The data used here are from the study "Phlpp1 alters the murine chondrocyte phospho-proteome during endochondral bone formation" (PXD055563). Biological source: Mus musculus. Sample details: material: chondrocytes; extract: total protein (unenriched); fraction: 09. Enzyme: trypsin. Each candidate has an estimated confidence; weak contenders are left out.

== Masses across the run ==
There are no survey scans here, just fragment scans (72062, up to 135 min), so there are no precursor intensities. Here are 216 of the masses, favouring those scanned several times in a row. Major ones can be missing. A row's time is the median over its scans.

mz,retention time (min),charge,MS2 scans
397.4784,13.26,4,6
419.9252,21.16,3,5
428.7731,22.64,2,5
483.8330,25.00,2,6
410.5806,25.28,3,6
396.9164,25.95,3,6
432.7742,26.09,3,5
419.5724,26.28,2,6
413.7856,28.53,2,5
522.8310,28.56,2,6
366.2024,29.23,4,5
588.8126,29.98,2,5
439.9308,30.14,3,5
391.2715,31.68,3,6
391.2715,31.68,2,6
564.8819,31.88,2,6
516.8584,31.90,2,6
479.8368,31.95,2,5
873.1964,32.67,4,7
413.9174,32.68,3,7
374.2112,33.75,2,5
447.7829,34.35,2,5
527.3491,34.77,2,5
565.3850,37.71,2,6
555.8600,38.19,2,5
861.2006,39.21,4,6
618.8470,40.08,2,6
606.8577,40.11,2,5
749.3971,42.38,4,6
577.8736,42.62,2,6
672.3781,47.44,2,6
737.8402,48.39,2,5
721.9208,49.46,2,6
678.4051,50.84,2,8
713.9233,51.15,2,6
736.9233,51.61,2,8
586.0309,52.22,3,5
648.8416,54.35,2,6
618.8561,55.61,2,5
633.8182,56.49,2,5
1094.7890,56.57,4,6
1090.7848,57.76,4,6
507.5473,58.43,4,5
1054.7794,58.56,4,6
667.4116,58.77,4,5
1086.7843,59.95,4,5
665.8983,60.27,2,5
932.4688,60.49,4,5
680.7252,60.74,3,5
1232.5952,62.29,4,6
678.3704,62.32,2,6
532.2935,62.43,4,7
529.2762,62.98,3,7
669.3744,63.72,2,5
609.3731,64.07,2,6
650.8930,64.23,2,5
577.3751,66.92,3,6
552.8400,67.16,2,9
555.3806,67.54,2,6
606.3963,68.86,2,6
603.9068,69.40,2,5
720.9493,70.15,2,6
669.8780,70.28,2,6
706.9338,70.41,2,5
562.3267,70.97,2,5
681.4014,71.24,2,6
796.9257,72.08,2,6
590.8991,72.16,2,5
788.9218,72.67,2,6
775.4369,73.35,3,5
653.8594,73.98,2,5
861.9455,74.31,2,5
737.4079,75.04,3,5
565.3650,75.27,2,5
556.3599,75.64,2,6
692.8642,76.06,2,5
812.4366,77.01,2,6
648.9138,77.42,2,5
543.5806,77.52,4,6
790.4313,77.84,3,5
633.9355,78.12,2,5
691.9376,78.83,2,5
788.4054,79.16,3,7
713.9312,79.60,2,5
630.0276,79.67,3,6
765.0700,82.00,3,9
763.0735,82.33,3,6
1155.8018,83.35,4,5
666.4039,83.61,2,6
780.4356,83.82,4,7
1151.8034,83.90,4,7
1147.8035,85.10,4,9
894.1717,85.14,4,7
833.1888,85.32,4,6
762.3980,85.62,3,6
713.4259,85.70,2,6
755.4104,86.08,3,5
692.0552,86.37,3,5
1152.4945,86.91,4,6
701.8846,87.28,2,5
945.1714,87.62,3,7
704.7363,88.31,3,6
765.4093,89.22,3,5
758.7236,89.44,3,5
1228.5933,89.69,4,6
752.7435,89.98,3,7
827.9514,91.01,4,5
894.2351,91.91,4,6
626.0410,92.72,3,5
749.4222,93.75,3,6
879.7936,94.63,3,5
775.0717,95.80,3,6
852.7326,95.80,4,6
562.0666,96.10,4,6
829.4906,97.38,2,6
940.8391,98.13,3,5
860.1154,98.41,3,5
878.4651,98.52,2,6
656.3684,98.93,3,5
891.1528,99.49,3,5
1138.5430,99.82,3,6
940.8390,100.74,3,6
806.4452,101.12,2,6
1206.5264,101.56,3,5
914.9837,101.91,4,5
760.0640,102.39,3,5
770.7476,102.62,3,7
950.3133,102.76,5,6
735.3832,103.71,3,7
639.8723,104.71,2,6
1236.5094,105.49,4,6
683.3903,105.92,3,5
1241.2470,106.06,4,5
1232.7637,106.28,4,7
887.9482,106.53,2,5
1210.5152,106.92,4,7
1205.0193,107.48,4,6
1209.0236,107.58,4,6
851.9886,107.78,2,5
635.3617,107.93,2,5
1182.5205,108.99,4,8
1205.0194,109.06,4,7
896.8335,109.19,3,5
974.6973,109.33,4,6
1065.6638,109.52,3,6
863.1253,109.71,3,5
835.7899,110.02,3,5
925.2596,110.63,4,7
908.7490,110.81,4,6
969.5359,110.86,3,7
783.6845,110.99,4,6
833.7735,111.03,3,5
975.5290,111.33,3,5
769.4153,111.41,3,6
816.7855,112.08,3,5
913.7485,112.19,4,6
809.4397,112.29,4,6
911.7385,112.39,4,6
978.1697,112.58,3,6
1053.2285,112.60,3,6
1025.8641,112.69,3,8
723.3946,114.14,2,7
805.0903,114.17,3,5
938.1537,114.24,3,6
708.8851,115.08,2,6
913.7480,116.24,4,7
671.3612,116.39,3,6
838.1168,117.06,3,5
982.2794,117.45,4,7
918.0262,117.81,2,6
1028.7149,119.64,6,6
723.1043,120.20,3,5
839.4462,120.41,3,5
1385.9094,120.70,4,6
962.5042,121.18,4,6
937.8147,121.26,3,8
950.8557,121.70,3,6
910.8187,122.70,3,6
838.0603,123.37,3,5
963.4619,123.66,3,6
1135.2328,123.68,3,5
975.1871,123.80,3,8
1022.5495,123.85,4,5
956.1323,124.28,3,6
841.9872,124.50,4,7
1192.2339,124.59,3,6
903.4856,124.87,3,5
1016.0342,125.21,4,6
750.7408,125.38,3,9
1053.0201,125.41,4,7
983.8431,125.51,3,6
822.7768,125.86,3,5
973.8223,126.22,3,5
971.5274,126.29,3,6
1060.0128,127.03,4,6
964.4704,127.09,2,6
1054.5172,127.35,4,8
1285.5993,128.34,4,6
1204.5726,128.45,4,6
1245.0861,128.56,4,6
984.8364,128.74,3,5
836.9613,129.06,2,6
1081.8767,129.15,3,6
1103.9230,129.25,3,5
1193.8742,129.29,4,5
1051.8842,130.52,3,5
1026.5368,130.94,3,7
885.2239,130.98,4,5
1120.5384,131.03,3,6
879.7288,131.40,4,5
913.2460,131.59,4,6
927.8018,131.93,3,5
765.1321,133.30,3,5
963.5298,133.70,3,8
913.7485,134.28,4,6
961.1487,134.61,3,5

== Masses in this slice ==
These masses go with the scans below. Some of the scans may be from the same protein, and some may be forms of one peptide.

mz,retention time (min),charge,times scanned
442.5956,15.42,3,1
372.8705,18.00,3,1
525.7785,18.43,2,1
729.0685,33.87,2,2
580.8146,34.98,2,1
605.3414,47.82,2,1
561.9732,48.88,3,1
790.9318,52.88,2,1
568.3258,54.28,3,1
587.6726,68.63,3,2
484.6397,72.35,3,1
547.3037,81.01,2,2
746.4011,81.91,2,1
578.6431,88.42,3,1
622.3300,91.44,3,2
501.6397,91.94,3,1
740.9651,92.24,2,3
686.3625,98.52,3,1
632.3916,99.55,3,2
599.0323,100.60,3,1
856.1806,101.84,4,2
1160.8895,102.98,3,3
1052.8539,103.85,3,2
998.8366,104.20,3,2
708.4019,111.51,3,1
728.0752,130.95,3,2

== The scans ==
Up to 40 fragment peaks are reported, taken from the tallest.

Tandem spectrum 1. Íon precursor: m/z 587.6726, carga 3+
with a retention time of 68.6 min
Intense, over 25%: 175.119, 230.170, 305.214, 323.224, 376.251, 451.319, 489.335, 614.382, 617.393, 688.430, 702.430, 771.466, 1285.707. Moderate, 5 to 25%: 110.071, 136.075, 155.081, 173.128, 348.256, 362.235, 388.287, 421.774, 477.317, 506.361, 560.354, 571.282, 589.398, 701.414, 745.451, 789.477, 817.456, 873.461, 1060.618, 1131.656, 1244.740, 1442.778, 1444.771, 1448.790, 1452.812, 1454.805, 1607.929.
Candidate peptides: {"(tmtpro)-ALQATVGN(deam)SYK(tmtpro)": 0.95}
Source protein: Lysosome-associated membrane glycoprotein 1 (Lamp1, P11438)
Labelled peaks: 451.319 y1 | 614.382 y2 | 701.414 y3 | 873.461 y5 | 376.251 b1 | 489.335 b2 | 617.393 b3 | 688.430 b4 | 789.477 b5 | 771.466 b5-H2O | 348.256 a1 | 589.398 a3 | 136.075 imm. Y | 305.214 intact tag

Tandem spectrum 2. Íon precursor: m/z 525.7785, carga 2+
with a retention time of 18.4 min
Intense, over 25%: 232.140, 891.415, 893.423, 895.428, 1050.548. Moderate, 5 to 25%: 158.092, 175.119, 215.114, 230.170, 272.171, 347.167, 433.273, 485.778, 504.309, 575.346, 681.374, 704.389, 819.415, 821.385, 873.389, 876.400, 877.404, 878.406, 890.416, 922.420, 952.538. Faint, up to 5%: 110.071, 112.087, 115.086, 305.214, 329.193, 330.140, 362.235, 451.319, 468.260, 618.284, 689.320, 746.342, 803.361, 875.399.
Candidate peptides: {"(tmtpro)-GAAAEDGR": 0.99}
Source protein: Disks large homolog 2 (Dlg2, Q91XM9) (or a close relative)
Labelled peaks: 175.119 y1 | 232.140 y2 | 347.167 y3 | 618.284 y6 | 689.320 y7 | 362.235 b1 | 433.273 b2 | 504.309 b3 | 575.346 b4 | 704.389 b5 | 819.415 b6 | 158.092 y1-NH3 | 215.114 y2-NH3 | 330.140 y3-NH3 | 1050.548 precursor | 112.087 imm. R-NH3 | 305.214 intact tag

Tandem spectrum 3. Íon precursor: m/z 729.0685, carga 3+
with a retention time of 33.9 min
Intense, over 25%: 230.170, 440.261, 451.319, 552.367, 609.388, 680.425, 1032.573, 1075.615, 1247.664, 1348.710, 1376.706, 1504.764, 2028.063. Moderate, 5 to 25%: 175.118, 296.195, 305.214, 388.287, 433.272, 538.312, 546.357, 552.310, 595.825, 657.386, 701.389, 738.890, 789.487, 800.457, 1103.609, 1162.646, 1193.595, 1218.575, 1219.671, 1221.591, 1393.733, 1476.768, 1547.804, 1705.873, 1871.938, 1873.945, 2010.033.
Candidate peptides: {"(tmtpro)-REQVGTGASGEQAGTK(tmtpro) with an M+1 precursor": 0.99}
Source protein: Piezo-type mechanosensitive ion channel component 1 (Piezo1, E2JF22)
Labelled peaks: 451.319 y1 | 552.367 y2 | 609.388 y3 | 680.425 y4 | 1032.573 b7 | 1103.609 b8 | 552.310 b8²⁺ | 595.825 b9²⁺ | 1247.664 b10 | 1376.706 b11 | 1504.764 b12 | 296.195 y3-H2O²⁺ | 1705.873 y15-H2O | 701.389 b3-NH3 | 800.457 b4-NH3 | 1075.615 a8 | 1219.671 a10 | 1348.710 a11 | 1476.768 a12 | 305.214 intact tag

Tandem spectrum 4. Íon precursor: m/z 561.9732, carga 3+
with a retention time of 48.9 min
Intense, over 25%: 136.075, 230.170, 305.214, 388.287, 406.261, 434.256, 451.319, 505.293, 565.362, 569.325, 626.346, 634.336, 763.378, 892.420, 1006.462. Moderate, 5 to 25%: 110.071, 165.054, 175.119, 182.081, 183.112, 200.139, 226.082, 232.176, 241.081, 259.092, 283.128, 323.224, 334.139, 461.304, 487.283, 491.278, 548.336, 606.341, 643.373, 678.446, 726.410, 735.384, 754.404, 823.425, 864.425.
Candidate peptides: {"(tmtpro)-EAEEENLNK(tmtpro)": 0.99}
Source protein: Double-stranded RNA-binding protein Staufen homolog 1 (Stau1, Q9Z108)
Labelled peaks: 451.319 y1 | 565.362 y2 | 678.446 y3 | 434.256 b1 | 505.293 b2 | 634.336 b3 | 763.378 b4 | 892.420 b5 | 1006.462 b6 | 548.336 y2-NH3 | 487.283 b2-H2O | 406.261 a1 | 606.341 a3 | 735.384 a4 | 864.425 a5 | 241.081 int. EE-H2O | 259.092 int. EE | 305.214 intact tag

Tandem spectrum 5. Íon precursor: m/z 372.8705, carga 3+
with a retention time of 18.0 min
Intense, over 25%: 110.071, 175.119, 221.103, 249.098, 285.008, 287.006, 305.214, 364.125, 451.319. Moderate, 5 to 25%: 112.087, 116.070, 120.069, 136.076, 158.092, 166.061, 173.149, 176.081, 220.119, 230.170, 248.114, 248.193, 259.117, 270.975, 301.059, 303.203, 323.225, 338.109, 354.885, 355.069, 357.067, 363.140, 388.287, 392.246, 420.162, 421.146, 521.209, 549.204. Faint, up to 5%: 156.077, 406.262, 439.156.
Candidate peptides: {"QHDGEVK(tmtpro)": 0.60}
Source protein: Kinesin family member 13B (Kif13b, A0A286YCV9), if the peptide is right
Labelled peaks: 451.319 y1 | 248.114 b2-H2O | 249.098 b2-NH3 | 363.140 b3-H2O | 364.125 b3-NH3 | 420.162 b4-H2O | 421.146 b4-NH3 | 549.204 b5-H2O | 439.156 int. HDGE | 110.071 imm. H | 305.214 intact tag

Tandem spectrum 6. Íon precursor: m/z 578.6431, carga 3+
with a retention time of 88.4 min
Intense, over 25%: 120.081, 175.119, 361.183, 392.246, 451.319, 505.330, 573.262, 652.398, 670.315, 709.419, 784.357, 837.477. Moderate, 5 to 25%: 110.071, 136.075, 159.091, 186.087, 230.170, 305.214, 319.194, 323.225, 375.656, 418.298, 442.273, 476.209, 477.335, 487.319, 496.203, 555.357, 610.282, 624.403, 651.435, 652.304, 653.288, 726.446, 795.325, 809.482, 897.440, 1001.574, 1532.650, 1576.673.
Candidate peptides: {"(tmtpro)-SLFGQLNPPDADR": 0.99}
Source protein: Protein AATF (Aatf, Q9JKX4)
Labelled peaks: 175.119 y1 | 361.183 y3 | 476.209 y4 | 573.262 y5 | 670.315 y6 | 784.357 y7 | 897.440 y8 | 392.246 b1 | 505.330 b2 | 652.398 b3 | 709.419 b4 | 837.477 b5 | 652.304 y6-H2O | 653.288 y6-NH3 | 487.319 b2-H2O | 477.335 a2 | 624.403 a3 | 809.482 a5 | 186.087 int. GQ | 496.203 int. PPDAD | 120.081 imm. F | 305.214 intact tag

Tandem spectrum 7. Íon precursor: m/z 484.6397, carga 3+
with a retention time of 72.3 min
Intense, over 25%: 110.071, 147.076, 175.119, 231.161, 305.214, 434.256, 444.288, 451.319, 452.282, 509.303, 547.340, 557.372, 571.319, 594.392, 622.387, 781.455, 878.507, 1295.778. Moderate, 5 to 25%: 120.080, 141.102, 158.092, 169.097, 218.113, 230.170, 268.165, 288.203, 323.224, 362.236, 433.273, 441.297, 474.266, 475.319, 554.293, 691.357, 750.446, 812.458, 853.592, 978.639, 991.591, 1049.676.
Candidate peptides: {"(tmtpro)-RLPPLPAVER": 0.99}
Source protein: Double-stranded RNA-binding protein Staufen homolog 1 (Stau1, Q9Z108)
Labelled peaks: 175.119 y1 | 474.266 y4 | 571.319 y5 | 781.455 y7 | 878.507 y8 | 991.591 y9 | 231.161 b1²⁺ | 441.297 b5²⁺ | 978.639 b6 | 1049.676 b7 | 158.092 y1-NH3 | 554.293 y5-NH3 | 557.372 b2-NH3 | 268.165 int. PAV | 305.214 intact tag

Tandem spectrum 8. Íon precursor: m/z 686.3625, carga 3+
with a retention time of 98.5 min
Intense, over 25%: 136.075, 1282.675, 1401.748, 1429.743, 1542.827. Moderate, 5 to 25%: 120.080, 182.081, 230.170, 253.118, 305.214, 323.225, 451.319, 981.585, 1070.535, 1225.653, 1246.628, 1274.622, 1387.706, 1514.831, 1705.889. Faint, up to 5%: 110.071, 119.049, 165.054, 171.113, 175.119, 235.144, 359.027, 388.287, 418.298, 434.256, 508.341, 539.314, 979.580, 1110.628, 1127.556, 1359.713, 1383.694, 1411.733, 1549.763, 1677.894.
Candidate peptides: {"(tmtpro)-EK(tmtpro)DEDGFLYVAY": 0.99}
Source protein: Gamma-aminobutyric acid receptor-associated protein-like 2 (Gabarapl2, P60521)
Labelled peaks: 182.081 y1 | 253.118 y2 | 434.256 b1 | 981.585 b3 | 1110.628 b4 | 1225.653 b5 | 1282.675 b6 | 1429.743 b7 | 1542.827 b8 | 1705.889 b9 | 1411.733 b7-H2O | 1401.748 a7 | 1514.831 a8 | 1677.894 a9 | 171.113 int. VA | 120.080 imm. F | 136.075 imm. Y | 305.214 intact tag

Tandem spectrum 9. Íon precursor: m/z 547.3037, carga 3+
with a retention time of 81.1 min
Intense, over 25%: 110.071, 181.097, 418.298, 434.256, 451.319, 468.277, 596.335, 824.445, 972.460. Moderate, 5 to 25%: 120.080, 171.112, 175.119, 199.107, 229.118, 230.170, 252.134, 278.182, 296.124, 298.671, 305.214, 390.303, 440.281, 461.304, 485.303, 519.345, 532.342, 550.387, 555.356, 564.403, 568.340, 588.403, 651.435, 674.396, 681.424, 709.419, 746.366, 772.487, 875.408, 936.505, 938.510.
Candidate peptides: {"(tmtpro)-LHIPELEEAER": 0.99}
Source protein: Piezo-type mechanosensitive ion channel component 1 (Piezo1, E2JF22)
Labelled peaks: 175.119 y1 | 746.366 y6 | 875.408 y7 | 972.460 y8 | 418.298 b1 | 555.356 b2 | 278.182 b2²⁺ | 390.303 a1 | 110.071 imm. H | 305.214 intact tag

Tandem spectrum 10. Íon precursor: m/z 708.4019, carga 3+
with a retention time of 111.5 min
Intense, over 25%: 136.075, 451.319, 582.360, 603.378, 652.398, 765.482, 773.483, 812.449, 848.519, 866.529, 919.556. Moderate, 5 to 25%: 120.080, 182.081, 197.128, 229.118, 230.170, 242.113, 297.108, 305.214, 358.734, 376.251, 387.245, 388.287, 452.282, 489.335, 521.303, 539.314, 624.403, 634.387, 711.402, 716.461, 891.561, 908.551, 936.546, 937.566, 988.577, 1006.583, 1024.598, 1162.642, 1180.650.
Candidate peptides: {"(tmtpro)-FSLLTASSSITEMK(tmtpro)": 0.99}
Source protein: Brefeldin A-inhibited guanine nucleotide-exchange protein 2 (Arfgef2, A2A5R2)
Labelled peaks: 451.319 y1 | 582.360 y2 | 711.402 y3 | 812.449 y4 | 452.282 b1 | 539.314 b2 | 652.398 b3 | 765.482 b4 | 866.529 b5 | 937.566 b6 | 1024.598 b7 | 521.303 b2-H2O | 634.387 b3-H2O | 848.519 b5-H2O | 919.556 b6-H2O | 1006.583 b7-H2O | 1180.650 b9-H2O | 624.403 a3 | 120.080 imm. F | 305.214 intact tag

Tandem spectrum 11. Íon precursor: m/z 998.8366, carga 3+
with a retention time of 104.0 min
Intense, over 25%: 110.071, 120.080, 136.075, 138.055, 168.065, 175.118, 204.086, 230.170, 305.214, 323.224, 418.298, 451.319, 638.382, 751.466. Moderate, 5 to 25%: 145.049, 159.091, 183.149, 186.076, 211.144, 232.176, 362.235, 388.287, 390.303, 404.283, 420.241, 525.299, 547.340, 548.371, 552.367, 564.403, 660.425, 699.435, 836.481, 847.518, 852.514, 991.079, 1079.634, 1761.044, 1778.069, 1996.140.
Candidate peptides: {"(tmtpro)-GYLLTLN(HexNAc2Hex5)FTK(tmtpro)": 0.90}
Source protein: Lysosome-associated membrane glycoprotein 1 (Lamp1, P11438)
Labelled peaks: 451.319 y1 | 552.367 y2 | 699.435 y3 | 362.235 b1 | 525.299 b2 | 638.382 b3 | 751.466 b4 | 852.514 b5 | 1079.634 b7 | 138.055 HexNAc fragment oxonium | 168.065 HexNAc-2H2O oxonium | 186.076 HexNAc-H2O oxonium | 204.086 HexNAc oxonium | 991.079 Y1²⁺ | 1778.069 Y0 | 120.080 imm. F | 136.075 imm. Y | 305.214 intact tag

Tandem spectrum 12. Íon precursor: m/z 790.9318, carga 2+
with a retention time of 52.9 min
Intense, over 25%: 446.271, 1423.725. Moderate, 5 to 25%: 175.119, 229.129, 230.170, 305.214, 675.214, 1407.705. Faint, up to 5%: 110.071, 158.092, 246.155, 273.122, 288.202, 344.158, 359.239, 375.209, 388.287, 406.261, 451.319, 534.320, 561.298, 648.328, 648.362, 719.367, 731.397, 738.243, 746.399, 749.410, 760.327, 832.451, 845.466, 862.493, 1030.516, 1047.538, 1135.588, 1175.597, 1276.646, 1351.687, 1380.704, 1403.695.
Candidate peptides: {"(tmtpro)-TQNTLASDSLAR": 0.99}
Source protein: AP2 associated kinase 1 (Aak1, A0A571BEI2)
Labelled peaks: 175.119 y1 | 246.155 y2 | 359.239 y3 | 446.271 y4 | 561.298 y5 | 648.328 y6 | 719.367 y7 | 832.451 y8 | 1047.538 y10 | 1175.597 y11 | 406.261 b1 | 534.320 b2 | 648.362 b3 | 749.410 b4 | 862.493 b5 | 1135.588 b8 | 158.092 y1-NH3 | 229.129 y2-NH3 | 1030.516 y10-NH3 | 731.397 b4-H2O | 845.466 b5-NH3 | 344.158 int. QNT | 305.214 intact tag

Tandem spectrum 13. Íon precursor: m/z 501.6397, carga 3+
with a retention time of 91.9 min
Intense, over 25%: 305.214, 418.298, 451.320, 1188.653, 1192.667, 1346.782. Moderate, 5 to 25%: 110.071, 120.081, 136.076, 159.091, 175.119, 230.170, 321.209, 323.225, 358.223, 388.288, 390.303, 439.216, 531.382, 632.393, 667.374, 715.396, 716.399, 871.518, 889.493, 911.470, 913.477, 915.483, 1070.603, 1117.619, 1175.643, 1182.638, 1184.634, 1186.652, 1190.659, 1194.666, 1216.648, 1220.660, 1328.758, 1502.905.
Candidate peptides: {"(tmtpro)-IVDVIGEK(tmtpro) + a sodium ion in place of a proton (+21.982 Da) (site open)": 0.30, "(tmtpro)-IISAFSEK(tmtpro)": 0.05}
The evidence is split between these peptides.
Source protein: cAMP-dependent protein kinase type II-alpha regulatory subunit (Prkar2a, P12367), if the peptide is right
Labelled peaks for the leading candidate: 451.320 y1 | 871.518 y5 | 418.298 b1 | 632.393 b3 | 390.303 a1 | 1502.905 precursor | 305.214 intact tag

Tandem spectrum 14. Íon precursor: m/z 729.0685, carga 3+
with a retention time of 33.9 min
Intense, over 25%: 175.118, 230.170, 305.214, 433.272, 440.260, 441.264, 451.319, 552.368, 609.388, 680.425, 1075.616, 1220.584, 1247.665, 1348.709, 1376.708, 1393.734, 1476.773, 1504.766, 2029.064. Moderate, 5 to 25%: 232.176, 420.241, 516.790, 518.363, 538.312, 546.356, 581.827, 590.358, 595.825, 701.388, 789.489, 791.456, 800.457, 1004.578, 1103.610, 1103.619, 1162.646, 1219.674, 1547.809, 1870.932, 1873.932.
Candidate peptides: {"(tmtpro)-REQVGTGASGEQAGTK(tmtpro) with an M+1 precursor": 0.99}
Source protein: Piezo-type mechanosensitive ion channel component 1 (Piezo1, E2JF22)
Labelled peaks: 451.319 y1 | 552.368 y2 | 609.388 y3 | 680.425 y4 | 590.358 b2 | 516.790 b7²⁺ | 1103.610 b8 | 595.825 b9²⁺ | 1247.665 b10 | 1376.708 b11 | 1504.766 b12 | 791.456 y5-NH3 | 701.388 b3-NH3 | 800.457 b4-NH3 | 1075.616 a8 | 1219.674 a10 | 1348.709 a11 | 1476.773 a12 | 305.214 intact tag

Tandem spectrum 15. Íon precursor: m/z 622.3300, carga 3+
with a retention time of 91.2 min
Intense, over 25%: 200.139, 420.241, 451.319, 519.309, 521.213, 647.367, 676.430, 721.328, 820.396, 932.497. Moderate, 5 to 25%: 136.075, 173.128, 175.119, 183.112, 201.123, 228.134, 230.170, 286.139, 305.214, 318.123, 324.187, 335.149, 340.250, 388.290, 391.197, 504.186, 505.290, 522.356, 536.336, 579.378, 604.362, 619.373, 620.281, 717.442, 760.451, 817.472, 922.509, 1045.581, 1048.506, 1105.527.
Candidate peptides: {"(tmtpro)-DVQIGDIVTVGEC(cam)R": 0.99}
Source protein: Small ribosomal subunit protein uS17 (Rps11, P62281)
Labelled peaks: 175.119 y1 | 335.149 y2 | 521.213 y4 | 620.281 y5 | 721.328 y6 | 820.396 y7 | 1048.506 y9 | 1105.527 y10 | 420.241 b1 | 519.309 b2 | 647.367 b3 | 760.451 b4 | 817.472 b5 | 932.497 b6 | 1045.581 b7 | 318.123 y2-NH3 | 504.186 y4-NH3 | 619.373 a3 | 173.128 int. VT-CO | 183.112 int. VT-H2O | 200.139 int. VQ-CO | 201.123 int. VT | 228.134 int. VQ | 286.139 int. IGD | 305.214 intact tag

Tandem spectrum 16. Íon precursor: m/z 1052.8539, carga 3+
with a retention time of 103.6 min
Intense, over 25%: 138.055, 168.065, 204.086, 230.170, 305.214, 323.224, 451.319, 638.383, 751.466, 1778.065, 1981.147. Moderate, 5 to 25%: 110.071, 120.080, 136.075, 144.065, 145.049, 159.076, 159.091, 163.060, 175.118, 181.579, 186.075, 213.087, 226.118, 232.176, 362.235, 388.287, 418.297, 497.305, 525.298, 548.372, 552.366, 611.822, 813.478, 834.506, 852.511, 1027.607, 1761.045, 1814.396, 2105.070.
Candidate peptides: {"(tmtpro)-GYLLTLN(HexNAc2Hex6)FTK(tmtpro)": 0.90}
Source protein: Lysosome-associated membrane glycoprotein 1 (Lamp1, P11438)
Labelled peaks: 451.319 y1 | 552.366 y2 | 813.478 y4 | 1027.607 y6 | 362.235 b1 | 525.298 b2 | 638.383 b3 | 751.466 b4 | 852.511 b5 | 834.506 b5-H2O | 497.305 a2 | 138.055 HexNAc fragment oxonium | 144.065 HexNAc fragment oxonium | 168.065 HexNAc-2H2O oxonium | 186.075 HexNAc-H2O oxonium | 204.086 HexNAc oxonium | 1778.065 Y0 | 1981.147 Y1 | 120.080 imm. F | 136.075 imm. Y | 305.214 intact tag

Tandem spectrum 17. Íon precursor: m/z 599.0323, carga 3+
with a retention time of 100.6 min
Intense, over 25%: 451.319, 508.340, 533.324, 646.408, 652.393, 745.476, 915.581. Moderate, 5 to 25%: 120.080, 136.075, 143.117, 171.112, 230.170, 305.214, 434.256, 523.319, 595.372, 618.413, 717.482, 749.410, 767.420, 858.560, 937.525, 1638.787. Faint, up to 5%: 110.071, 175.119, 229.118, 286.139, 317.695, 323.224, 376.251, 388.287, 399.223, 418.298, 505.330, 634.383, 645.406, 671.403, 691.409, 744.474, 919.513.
Candidate peptides: {"(tmtpro)-EVLVLGLDGSGK(tmtpro)": 0.99}
Source protein: ADP-ribosylation factor-like protein 10 (Arl10, Q9QXJ4)
Labelled peaks: 451.319 y1 | 508.340 y2 | 595.372 y3 | 652.393 y4 | 767.420 y5 | 937.525 y7 | 434.256 b1 | 533.324 b2 | 646.408 b3 | 745.476 b4 | 858.560 b5 | 915.581 b6 | 634.383 y4-H2O | 317.695 y4-H2O²⁺ | 749.410 y5-H2O | 919.513 y7-H2O | 505.330 a2 | 618.413 a3 | 717.482 a4 | 143.117 int. LG-CO | 171.112 int. LG | 229.118 int. LD | 286.139 int. GLD | 399.223 int. LGLD | 305.214 intact tag

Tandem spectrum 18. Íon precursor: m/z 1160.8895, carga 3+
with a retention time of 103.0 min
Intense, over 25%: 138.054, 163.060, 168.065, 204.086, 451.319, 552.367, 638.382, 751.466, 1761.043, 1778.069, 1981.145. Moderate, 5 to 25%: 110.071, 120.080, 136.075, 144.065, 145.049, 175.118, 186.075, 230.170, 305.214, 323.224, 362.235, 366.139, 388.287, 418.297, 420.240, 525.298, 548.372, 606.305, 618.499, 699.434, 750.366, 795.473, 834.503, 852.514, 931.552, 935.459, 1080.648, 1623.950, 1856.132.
Candidate peptides: {"(tmtpro)-GYLLTLN(HexNAc2Hex8)FTK(tmtpro)": 0.90}
Source protein: Lysosome-associated membrane glycoprotein 1 (Lamp1, P11438)
Labelled peaks: 451.319 y1 | 552.367 y2 | 699.434 y3 | 362.235 b1 | 525.298 b2 | 638.382 b3 | 751.466 b4 | 852.514 b5 | 795.473 y4-H2O | 834.503 b5-H2O | 138.054 HexNAc fragment oxonium | 144.065 HexNAc fragment oxonium | 168.065 HexNAc-2H2O oxonium | 186.075 HexNAc-H2O oxonium | 204.086 HexNAc oxonium | 366.139 HexHexNAc oxonium | 1778.069 Y0 | 1981.145 Y1 | 120.080 imm. F | 136.075 imm. Y | 305.214 intact tag

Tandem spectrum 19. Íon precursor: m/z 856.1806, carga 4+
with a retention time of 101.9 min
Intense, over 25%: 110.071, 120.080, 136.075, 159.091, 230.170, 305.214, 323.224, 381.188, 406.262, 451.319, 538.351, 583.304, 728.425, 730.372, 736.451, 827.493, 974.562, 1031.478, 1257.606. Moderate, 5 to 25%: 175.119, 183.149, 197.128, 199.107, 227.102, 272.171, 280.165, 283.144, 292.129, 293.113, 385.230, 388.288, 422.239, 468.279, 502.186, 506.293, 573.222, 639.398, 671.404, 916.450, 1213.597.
Candidate peptides: {"(tmtpro)-YDFWDQQEPVTVAPEVDTSSSPTSK(tmtpro)": 0.90}
Source protein: Kinesin family member 13B (Kif13b, A0A286YCV9)
Labelled peaks: 451.319 y1 | 538.351 y2 | 639.398 y3 | 736.451 y4 | 468.279 b1 | 583.304 b2 | 730.372 b3 | 916.450 b4 | 1031.478 b5 | 120.080 imm. F | 136.075 imm. Y | 159.091 imm. W | 305.214 intact tag

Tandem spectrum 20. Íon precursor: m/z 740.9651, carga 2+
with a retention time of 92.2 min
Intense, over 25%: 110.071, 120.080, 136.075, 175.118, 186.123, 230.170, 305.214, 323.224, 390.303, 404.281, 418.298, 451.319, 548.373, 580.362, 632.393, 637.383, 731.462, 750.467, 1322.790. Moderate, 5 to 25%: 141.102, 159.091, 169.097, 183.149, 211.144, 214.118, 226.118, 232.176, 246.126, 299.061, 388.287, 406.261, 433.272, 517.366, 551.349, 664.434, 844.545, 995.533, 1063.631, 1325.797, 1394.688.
Candidate peptides: {"(tmtpro)-IVDVIGEK(tmtpro)": 0.99}
Source protein: cAMP-dependent protein kinase type II-alpha regulatory subunit (Prkar2a, P12367)
Labelled peaks: 451.319 y1 | 580.362 y2 | 637.383 y3 | 750.467 y4 | 1063.631 y7 | 418.298 b1 | 517.366 b2 | 632.393 b3 | 731.462 b4 | 844.545 b5 | 390.303 a1 | 305.214 intact tag

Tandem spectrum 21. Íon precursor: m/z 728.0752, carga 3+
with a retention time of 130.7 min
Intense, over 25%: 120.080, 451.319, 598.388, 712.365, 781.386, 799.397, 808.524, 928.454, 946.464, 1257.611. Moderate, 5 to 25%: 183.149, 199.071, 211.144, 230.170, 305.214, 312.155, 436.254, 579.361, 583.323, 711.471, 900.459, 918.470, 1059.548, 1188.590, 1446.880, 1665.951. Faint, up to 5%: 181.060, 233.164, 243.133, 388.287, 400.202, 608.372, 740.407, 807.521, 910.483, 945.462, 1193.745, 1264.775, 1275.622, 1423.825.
Candidate peptides: {"(tmtpro)-MFESFIESVPLFK(tmtpro)": 0.99}
Source protein: cAMP-dependent protein kinase type II-alpha regulatory subunit (Prkar2a, P12367)
Labelled peaks: 451.319 y1 | 598.388 y2 | 711.471 y3 | 808.524 y4 | 436.254 b1 | 583.323 b2 | 712.365 b3 | 799.397 b4 | 946.464 b5 | 1059.548 b6 | 1188.590 b7 | 1275.622 b8 | 781.386 b4-H2O | 928.454 b5-H2O | 1257.611 b8-H2O | 918.470 a5 | 183.149 int. PL-CO | 211.144 int. PL | 243.133 int. IE | 120.080 imm. F | 305.214 intact tag

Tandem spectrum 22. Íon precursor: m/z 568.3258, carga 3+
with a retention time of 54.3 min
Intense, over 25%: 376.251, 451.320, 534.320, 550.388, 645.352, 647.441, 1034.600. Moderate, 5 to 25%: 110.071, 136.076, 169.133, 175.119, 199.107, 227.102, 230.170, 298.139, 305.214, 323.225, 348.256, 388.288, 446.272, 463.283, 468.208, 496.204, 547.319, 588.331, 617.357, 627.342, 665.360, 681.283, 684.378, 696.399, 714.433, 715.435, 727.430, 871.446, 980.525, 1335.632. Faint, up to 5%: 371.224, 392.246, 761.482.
Candidate peptides: {"(tmtpro)-APN(deam)GPEANPVK(tmtpro)": 0.98}
Source protein: Piezo-type mechanosensitive ion channel component 1 (Piezo1, E2JF22)
Labelled peaks: 451.320 y1 | 550.388 y2 | 647.441 y3 | 761.482 y4 | 376.251 b1 | 588.331 b3 | 645.352 b4 | 871.446 b6 | 627.342 b4-H2O | 348.256 a1 | 617.357 a4 | 199.107 int. PE-CO | 227.102 int. PE | 298.139 int. PEA | 496.204 int. PN(deam)GPE | 305.214 intact tag

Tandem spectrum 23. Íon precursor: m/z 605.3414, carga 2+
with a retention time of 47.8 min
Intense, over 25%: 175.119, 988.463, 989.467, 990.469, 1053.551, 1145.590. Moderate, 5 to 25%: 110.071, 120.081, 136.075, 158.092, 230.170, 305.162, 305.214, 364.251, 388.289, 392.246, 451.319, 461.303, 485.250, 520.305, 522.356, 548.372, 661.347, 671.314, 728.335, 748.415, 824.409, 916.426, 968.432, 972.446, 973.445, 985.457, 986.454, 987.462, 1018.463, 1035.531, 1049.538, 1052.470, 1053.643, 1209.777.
Candidate peptides: {"(tmtpro)-QSLSSIDR": 0.90}
Source protein: Brefeldin A-inhibited guanine nucleotide-exchange protein 2 (Arfgef2, A2A5R2)
Labelled peaks: 175.119 y1 | 520.305 b2 | 158.092 y1-NH3 | 305.214 intact tag

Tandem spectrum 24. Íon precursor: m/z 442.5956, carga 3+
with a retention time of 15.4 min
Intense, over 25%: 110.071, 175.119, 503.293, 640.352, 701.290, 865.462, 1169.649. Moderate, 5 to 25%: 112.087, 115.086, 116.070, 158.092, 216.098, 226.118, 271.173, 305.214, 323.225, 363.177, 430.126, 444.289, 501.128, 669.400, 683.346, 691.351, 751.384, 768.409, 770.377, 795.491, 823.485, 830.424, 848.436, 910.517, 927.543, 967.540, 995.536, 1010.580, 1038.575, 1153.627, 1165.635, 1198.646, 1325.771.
Candidate peptides: {"(tmtpro)-RPQHSQLR": 0.99}
Source protein: Brefeldin A-inhibited guanine nucleotide-exchange protein 2 (Arfgef2, A2A5R2)
Labelled peaks: 175.119 y1 | 503.293 y4 | 640.352 y5 | 768.409 y6 | 865.462 y7 | 823.485 b4 | 910.517 b5 | 1038.575 b6 | 158.092 y1-NH3 | 271.173 y2-NH3 | 751.384 y6-NH3 | 848.436 y7-NH3 | 669.400 b3-NH3 | 795.491 a4 | 1010.580 a6 | 1325.771 precursor | 216.098 int. SQ | 226.118 int. PQ | 363.177 int. PQH | 691.351 int. PQHSQL | 110.071 imm. H | 112.087 imm. R-NH3 | 305.214 intact tag

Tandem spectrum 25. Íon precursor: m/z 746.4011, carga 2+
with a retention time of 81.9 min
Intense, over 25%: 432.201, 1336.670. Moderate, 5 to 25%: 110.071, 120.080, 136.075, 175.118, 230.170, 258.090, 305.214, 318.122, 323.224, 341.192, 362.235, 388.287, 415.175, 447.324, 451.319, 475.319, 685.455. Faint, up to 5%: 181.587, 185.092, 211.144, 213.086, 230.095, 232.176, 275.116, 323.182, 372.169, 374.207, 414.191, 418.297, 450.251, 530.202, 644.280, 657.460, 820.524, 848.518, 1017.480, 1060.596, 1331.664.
Candidate peptides: {"(tmtpro)-GLPLYPDPC(cam)R": 0.99}
Source protein: AP2 associated kinase 1 (Aak1, A0A571BEI2)
Labelled peaks: 175.118 y1 | 432.201 y3 | 644.280 y5 | 1017.480 y8 | 362.235 b1 | 475.319 b2 | 685.455 b4 | 848.518 b5 | 1060.596 b7 | 318.122 y2-NH3 | 414.191 y3-H2O | 415.175 y3-NH3 | 530.202 y4-NH3 | 447.324 a2 | 657.460 a4 | 820.524 a5 | 185.092 int. PD-CO | 211.144 int. LP | 213.086 int. PD | 230.095 int. PC(cam)-CO | 258.090 int. PC(cam) | 374.207 int. PLY | 136.075 imm. Y | 305.214 intact tag

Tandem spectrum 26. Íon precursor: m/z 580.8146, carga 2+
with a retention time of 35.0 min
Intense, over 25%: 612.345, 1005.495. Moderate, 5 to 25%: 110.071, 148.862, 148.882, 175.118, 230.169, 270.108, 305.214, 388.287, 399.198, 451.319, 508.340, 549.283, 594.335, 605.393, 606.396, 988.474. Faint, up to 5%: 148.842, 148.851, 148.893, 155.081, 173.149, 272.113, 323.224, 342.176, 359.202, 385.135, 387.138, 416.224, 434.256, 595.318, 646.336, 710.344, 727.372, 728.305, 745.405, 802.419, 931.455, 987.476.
Candidate peptides: {"(tmtpro)-EDPVGPSR": 0.99}
Source protein: Intraflagellar transport protein 43 homolog (Ift43, Q9DA69)
Labelled peaks: 175.118 y1 | 359.202 y3 | 416.224 y4 | 612.345 y6 | 727.372 y7 | 434.256 b1 | 549.283 b2 | 646.336 b3 | 745.405 b4 | 802.419 b5 | 342.176 y3-NH3 | 399.198 y4-NH3 | 594.335 y6-H2O | 595.318 y6-NH3 | 710.344 y7-NH3 | 155.081 int. GP | 305.214 intact tag

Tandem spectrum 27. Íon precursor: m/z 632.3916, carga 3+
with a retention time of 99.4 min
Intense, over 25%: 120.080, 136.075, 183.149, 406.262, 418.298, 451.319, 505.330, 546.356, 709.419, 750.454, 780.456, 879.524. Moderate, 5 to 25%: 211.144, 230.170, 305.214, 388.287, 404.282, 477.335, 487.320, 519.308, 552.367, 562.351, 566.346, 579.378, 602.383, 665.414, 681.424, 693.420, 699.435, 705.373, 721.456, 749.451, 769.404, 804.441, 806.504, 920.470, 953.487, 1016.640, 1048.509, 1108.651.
Candidate peptides: {"(tmtpro)-LQYAVPIINQK(tmtpro)": 0.99}
Source protein: Kinesin family member 13B (Kif13b, A0A286YCV9)
Labelled peaks: 451.319 y1 | 579.378 y2 | 693.420 y3 | 806.504 y4 | 1016.640 y6 | 418.298 b1 | 546.356 b2 | 709.419 b3 | 780.456 b4 | 879.524 b5 | 562.351 y2-NH3 | 681.424 a3 | 183.149 int. PI-CO | 211.144 int. PI | 136.075 imm. Y | 305.214 intact tag

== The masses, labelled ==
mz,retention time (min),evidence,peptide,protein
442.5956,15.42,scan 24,(tmtpro)-RPQHSQLR,Arfgef2
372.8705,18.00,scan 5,QHDGEVK(tmtpro) (uncertain),"Kif13b, if the peptide is right"
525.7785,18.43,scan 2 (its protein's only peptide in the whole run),(tmtpro)-GAAAEDGR,Dlg2 (or a close relative) (rests on one peptide)
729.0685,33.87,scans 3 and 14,(tmtpro)-REQVGTGASGEQAGTK(tmtpro) with an M+1 precursor,Piezo1
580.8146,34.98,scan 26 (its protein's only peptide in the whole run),(tmtpro)-EDPVGPSR,Ift43 (rests on one peptide)
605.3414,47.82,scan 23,(tmtpro)-QSLSSIDR,Arfgef2
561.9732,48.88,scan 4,(tmtpro)-EAEEENLNK(tmtpro),Stau1
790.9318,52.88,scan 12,(tmtpro)-TQNTLASDSLAR,Aak1
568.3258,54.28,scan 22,(tmtpro)-APN(deam)GPEANPVK(tmtpro),Piezo1
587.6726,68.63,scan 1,(tmtpro)-ALQATVGN(deam)SYK(tmtpro),Lamp1
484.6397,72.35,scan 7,(tmtpro)-RLPPLPAVER,Stau1
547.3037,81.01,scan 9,(tmtpro)-LHIPELEEAER,Piezo1
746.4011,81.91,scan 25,(tmtpro)-GLPLYPDPC(cam)R,Aak1
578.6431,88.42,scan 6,(tmtpro)-SLFGQLNPPDADR,Aatf
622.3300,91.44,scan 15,(tmtpro)-DVQIGDIVTVGEC(cam)R,Rps11
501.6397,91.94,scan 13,"(tmtpro)-IVDVIGEK(tmtpro) and a sodium ion in place of a proton (+21.982 Da), position not fixed by the fragments (only a guess)","Prkar2a, if the peptide is right"
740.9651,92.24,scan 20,(tmtpro)-IVDVIGEK(tmtpro),Prkar2a
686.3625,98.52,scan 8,(tmtpro)-EK(tmtpro)DEDGFLYVAY,Gabarapl2
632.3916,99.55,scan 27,(tmtpro)-LQYAVPIINQK(tmtpro),Kif13b
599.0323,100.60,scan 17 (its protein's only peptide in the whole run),(tmtpro)-EVLVLGLDGSGK(tmtpro),Arl10 (rests on one peptide)
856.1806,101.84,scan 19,(tmtpro)-YDFWDQQEPVTVAPEVDTSSSPTSK(tmtpro),Kif13b
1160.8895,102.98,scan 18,(tmtpro)-GYLLTLN(HexNAc2Hex8)FTK(tmtpro),Lamp1
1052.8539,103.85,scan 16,(tmtpro)-GYLLTLN(HexNAc2Hex6)FTK(tmtpro),Lamp1
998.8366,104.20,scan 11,(tmtpro)-GYLLTLN(HexNAc2Hex5)FTK(tmtpro),Lamp1
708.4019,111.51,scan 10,(tmtpro)-FSLLTASSSITEMK(tmtpro),Arfgef2
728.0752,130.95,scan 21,(tmtpro)-MFESFIESVPLFK(tmtpro),Prkar2a

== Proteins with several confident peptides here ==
- Scans 1, 11, 16 and 18: 2 peptides of Lysosome-associated membrane glycoprotein 1 (Lamp1, P11438). These scans cover residues 91-100 and 316-326 of its 406 residues.
- Scans 3, 9, 14 and 22: 3 peptides of Piezo-type mechanosensitive ion channel component 1 (Piezo1, E2JF22). These scans cover residues 1654-1664, 2378-2388 and 2407-2422 of its 2547 residues.
- Scans 4 and 7: 2 peptides of Double-stranded RNA-binding protein Staufen homolog 1 (Stau1, Q9Z108). These scans cover residues 87-95 and 163-172 of its 487 residues.
- Scans 10, 23 and 24: 3 peptides of Brefeldin A-inhibited guanine nucleotide-exchange protein 2 (Arfgef2, A2A5R2). These scans cover residues 26-33, 958-971 and 1517-1524 of its 1792 residues.
- Scans 12 and 25: 2 peptides of AP2 associated kinase 1 (Aak1, A0A571BEI2). These scans cover residues 161-170 and 176-187 of its 510 residues.
- Scans 19 and 27: 2 peptides of Kinesin family member 13B (Kif13b, A0A286YCV9). These scans cover residues 816-826 and 892-916 of its 1847 residues. Scan 5 may belong here too.
- Scans 20 and 21: 2 peptides of cAMP-dependent protein kinase type II-alpha regulatory subunit (Prkar2a, P12367). These scans cover residues 248-260 and 270-277 of its 401 residues. Scan 13 may belong here too.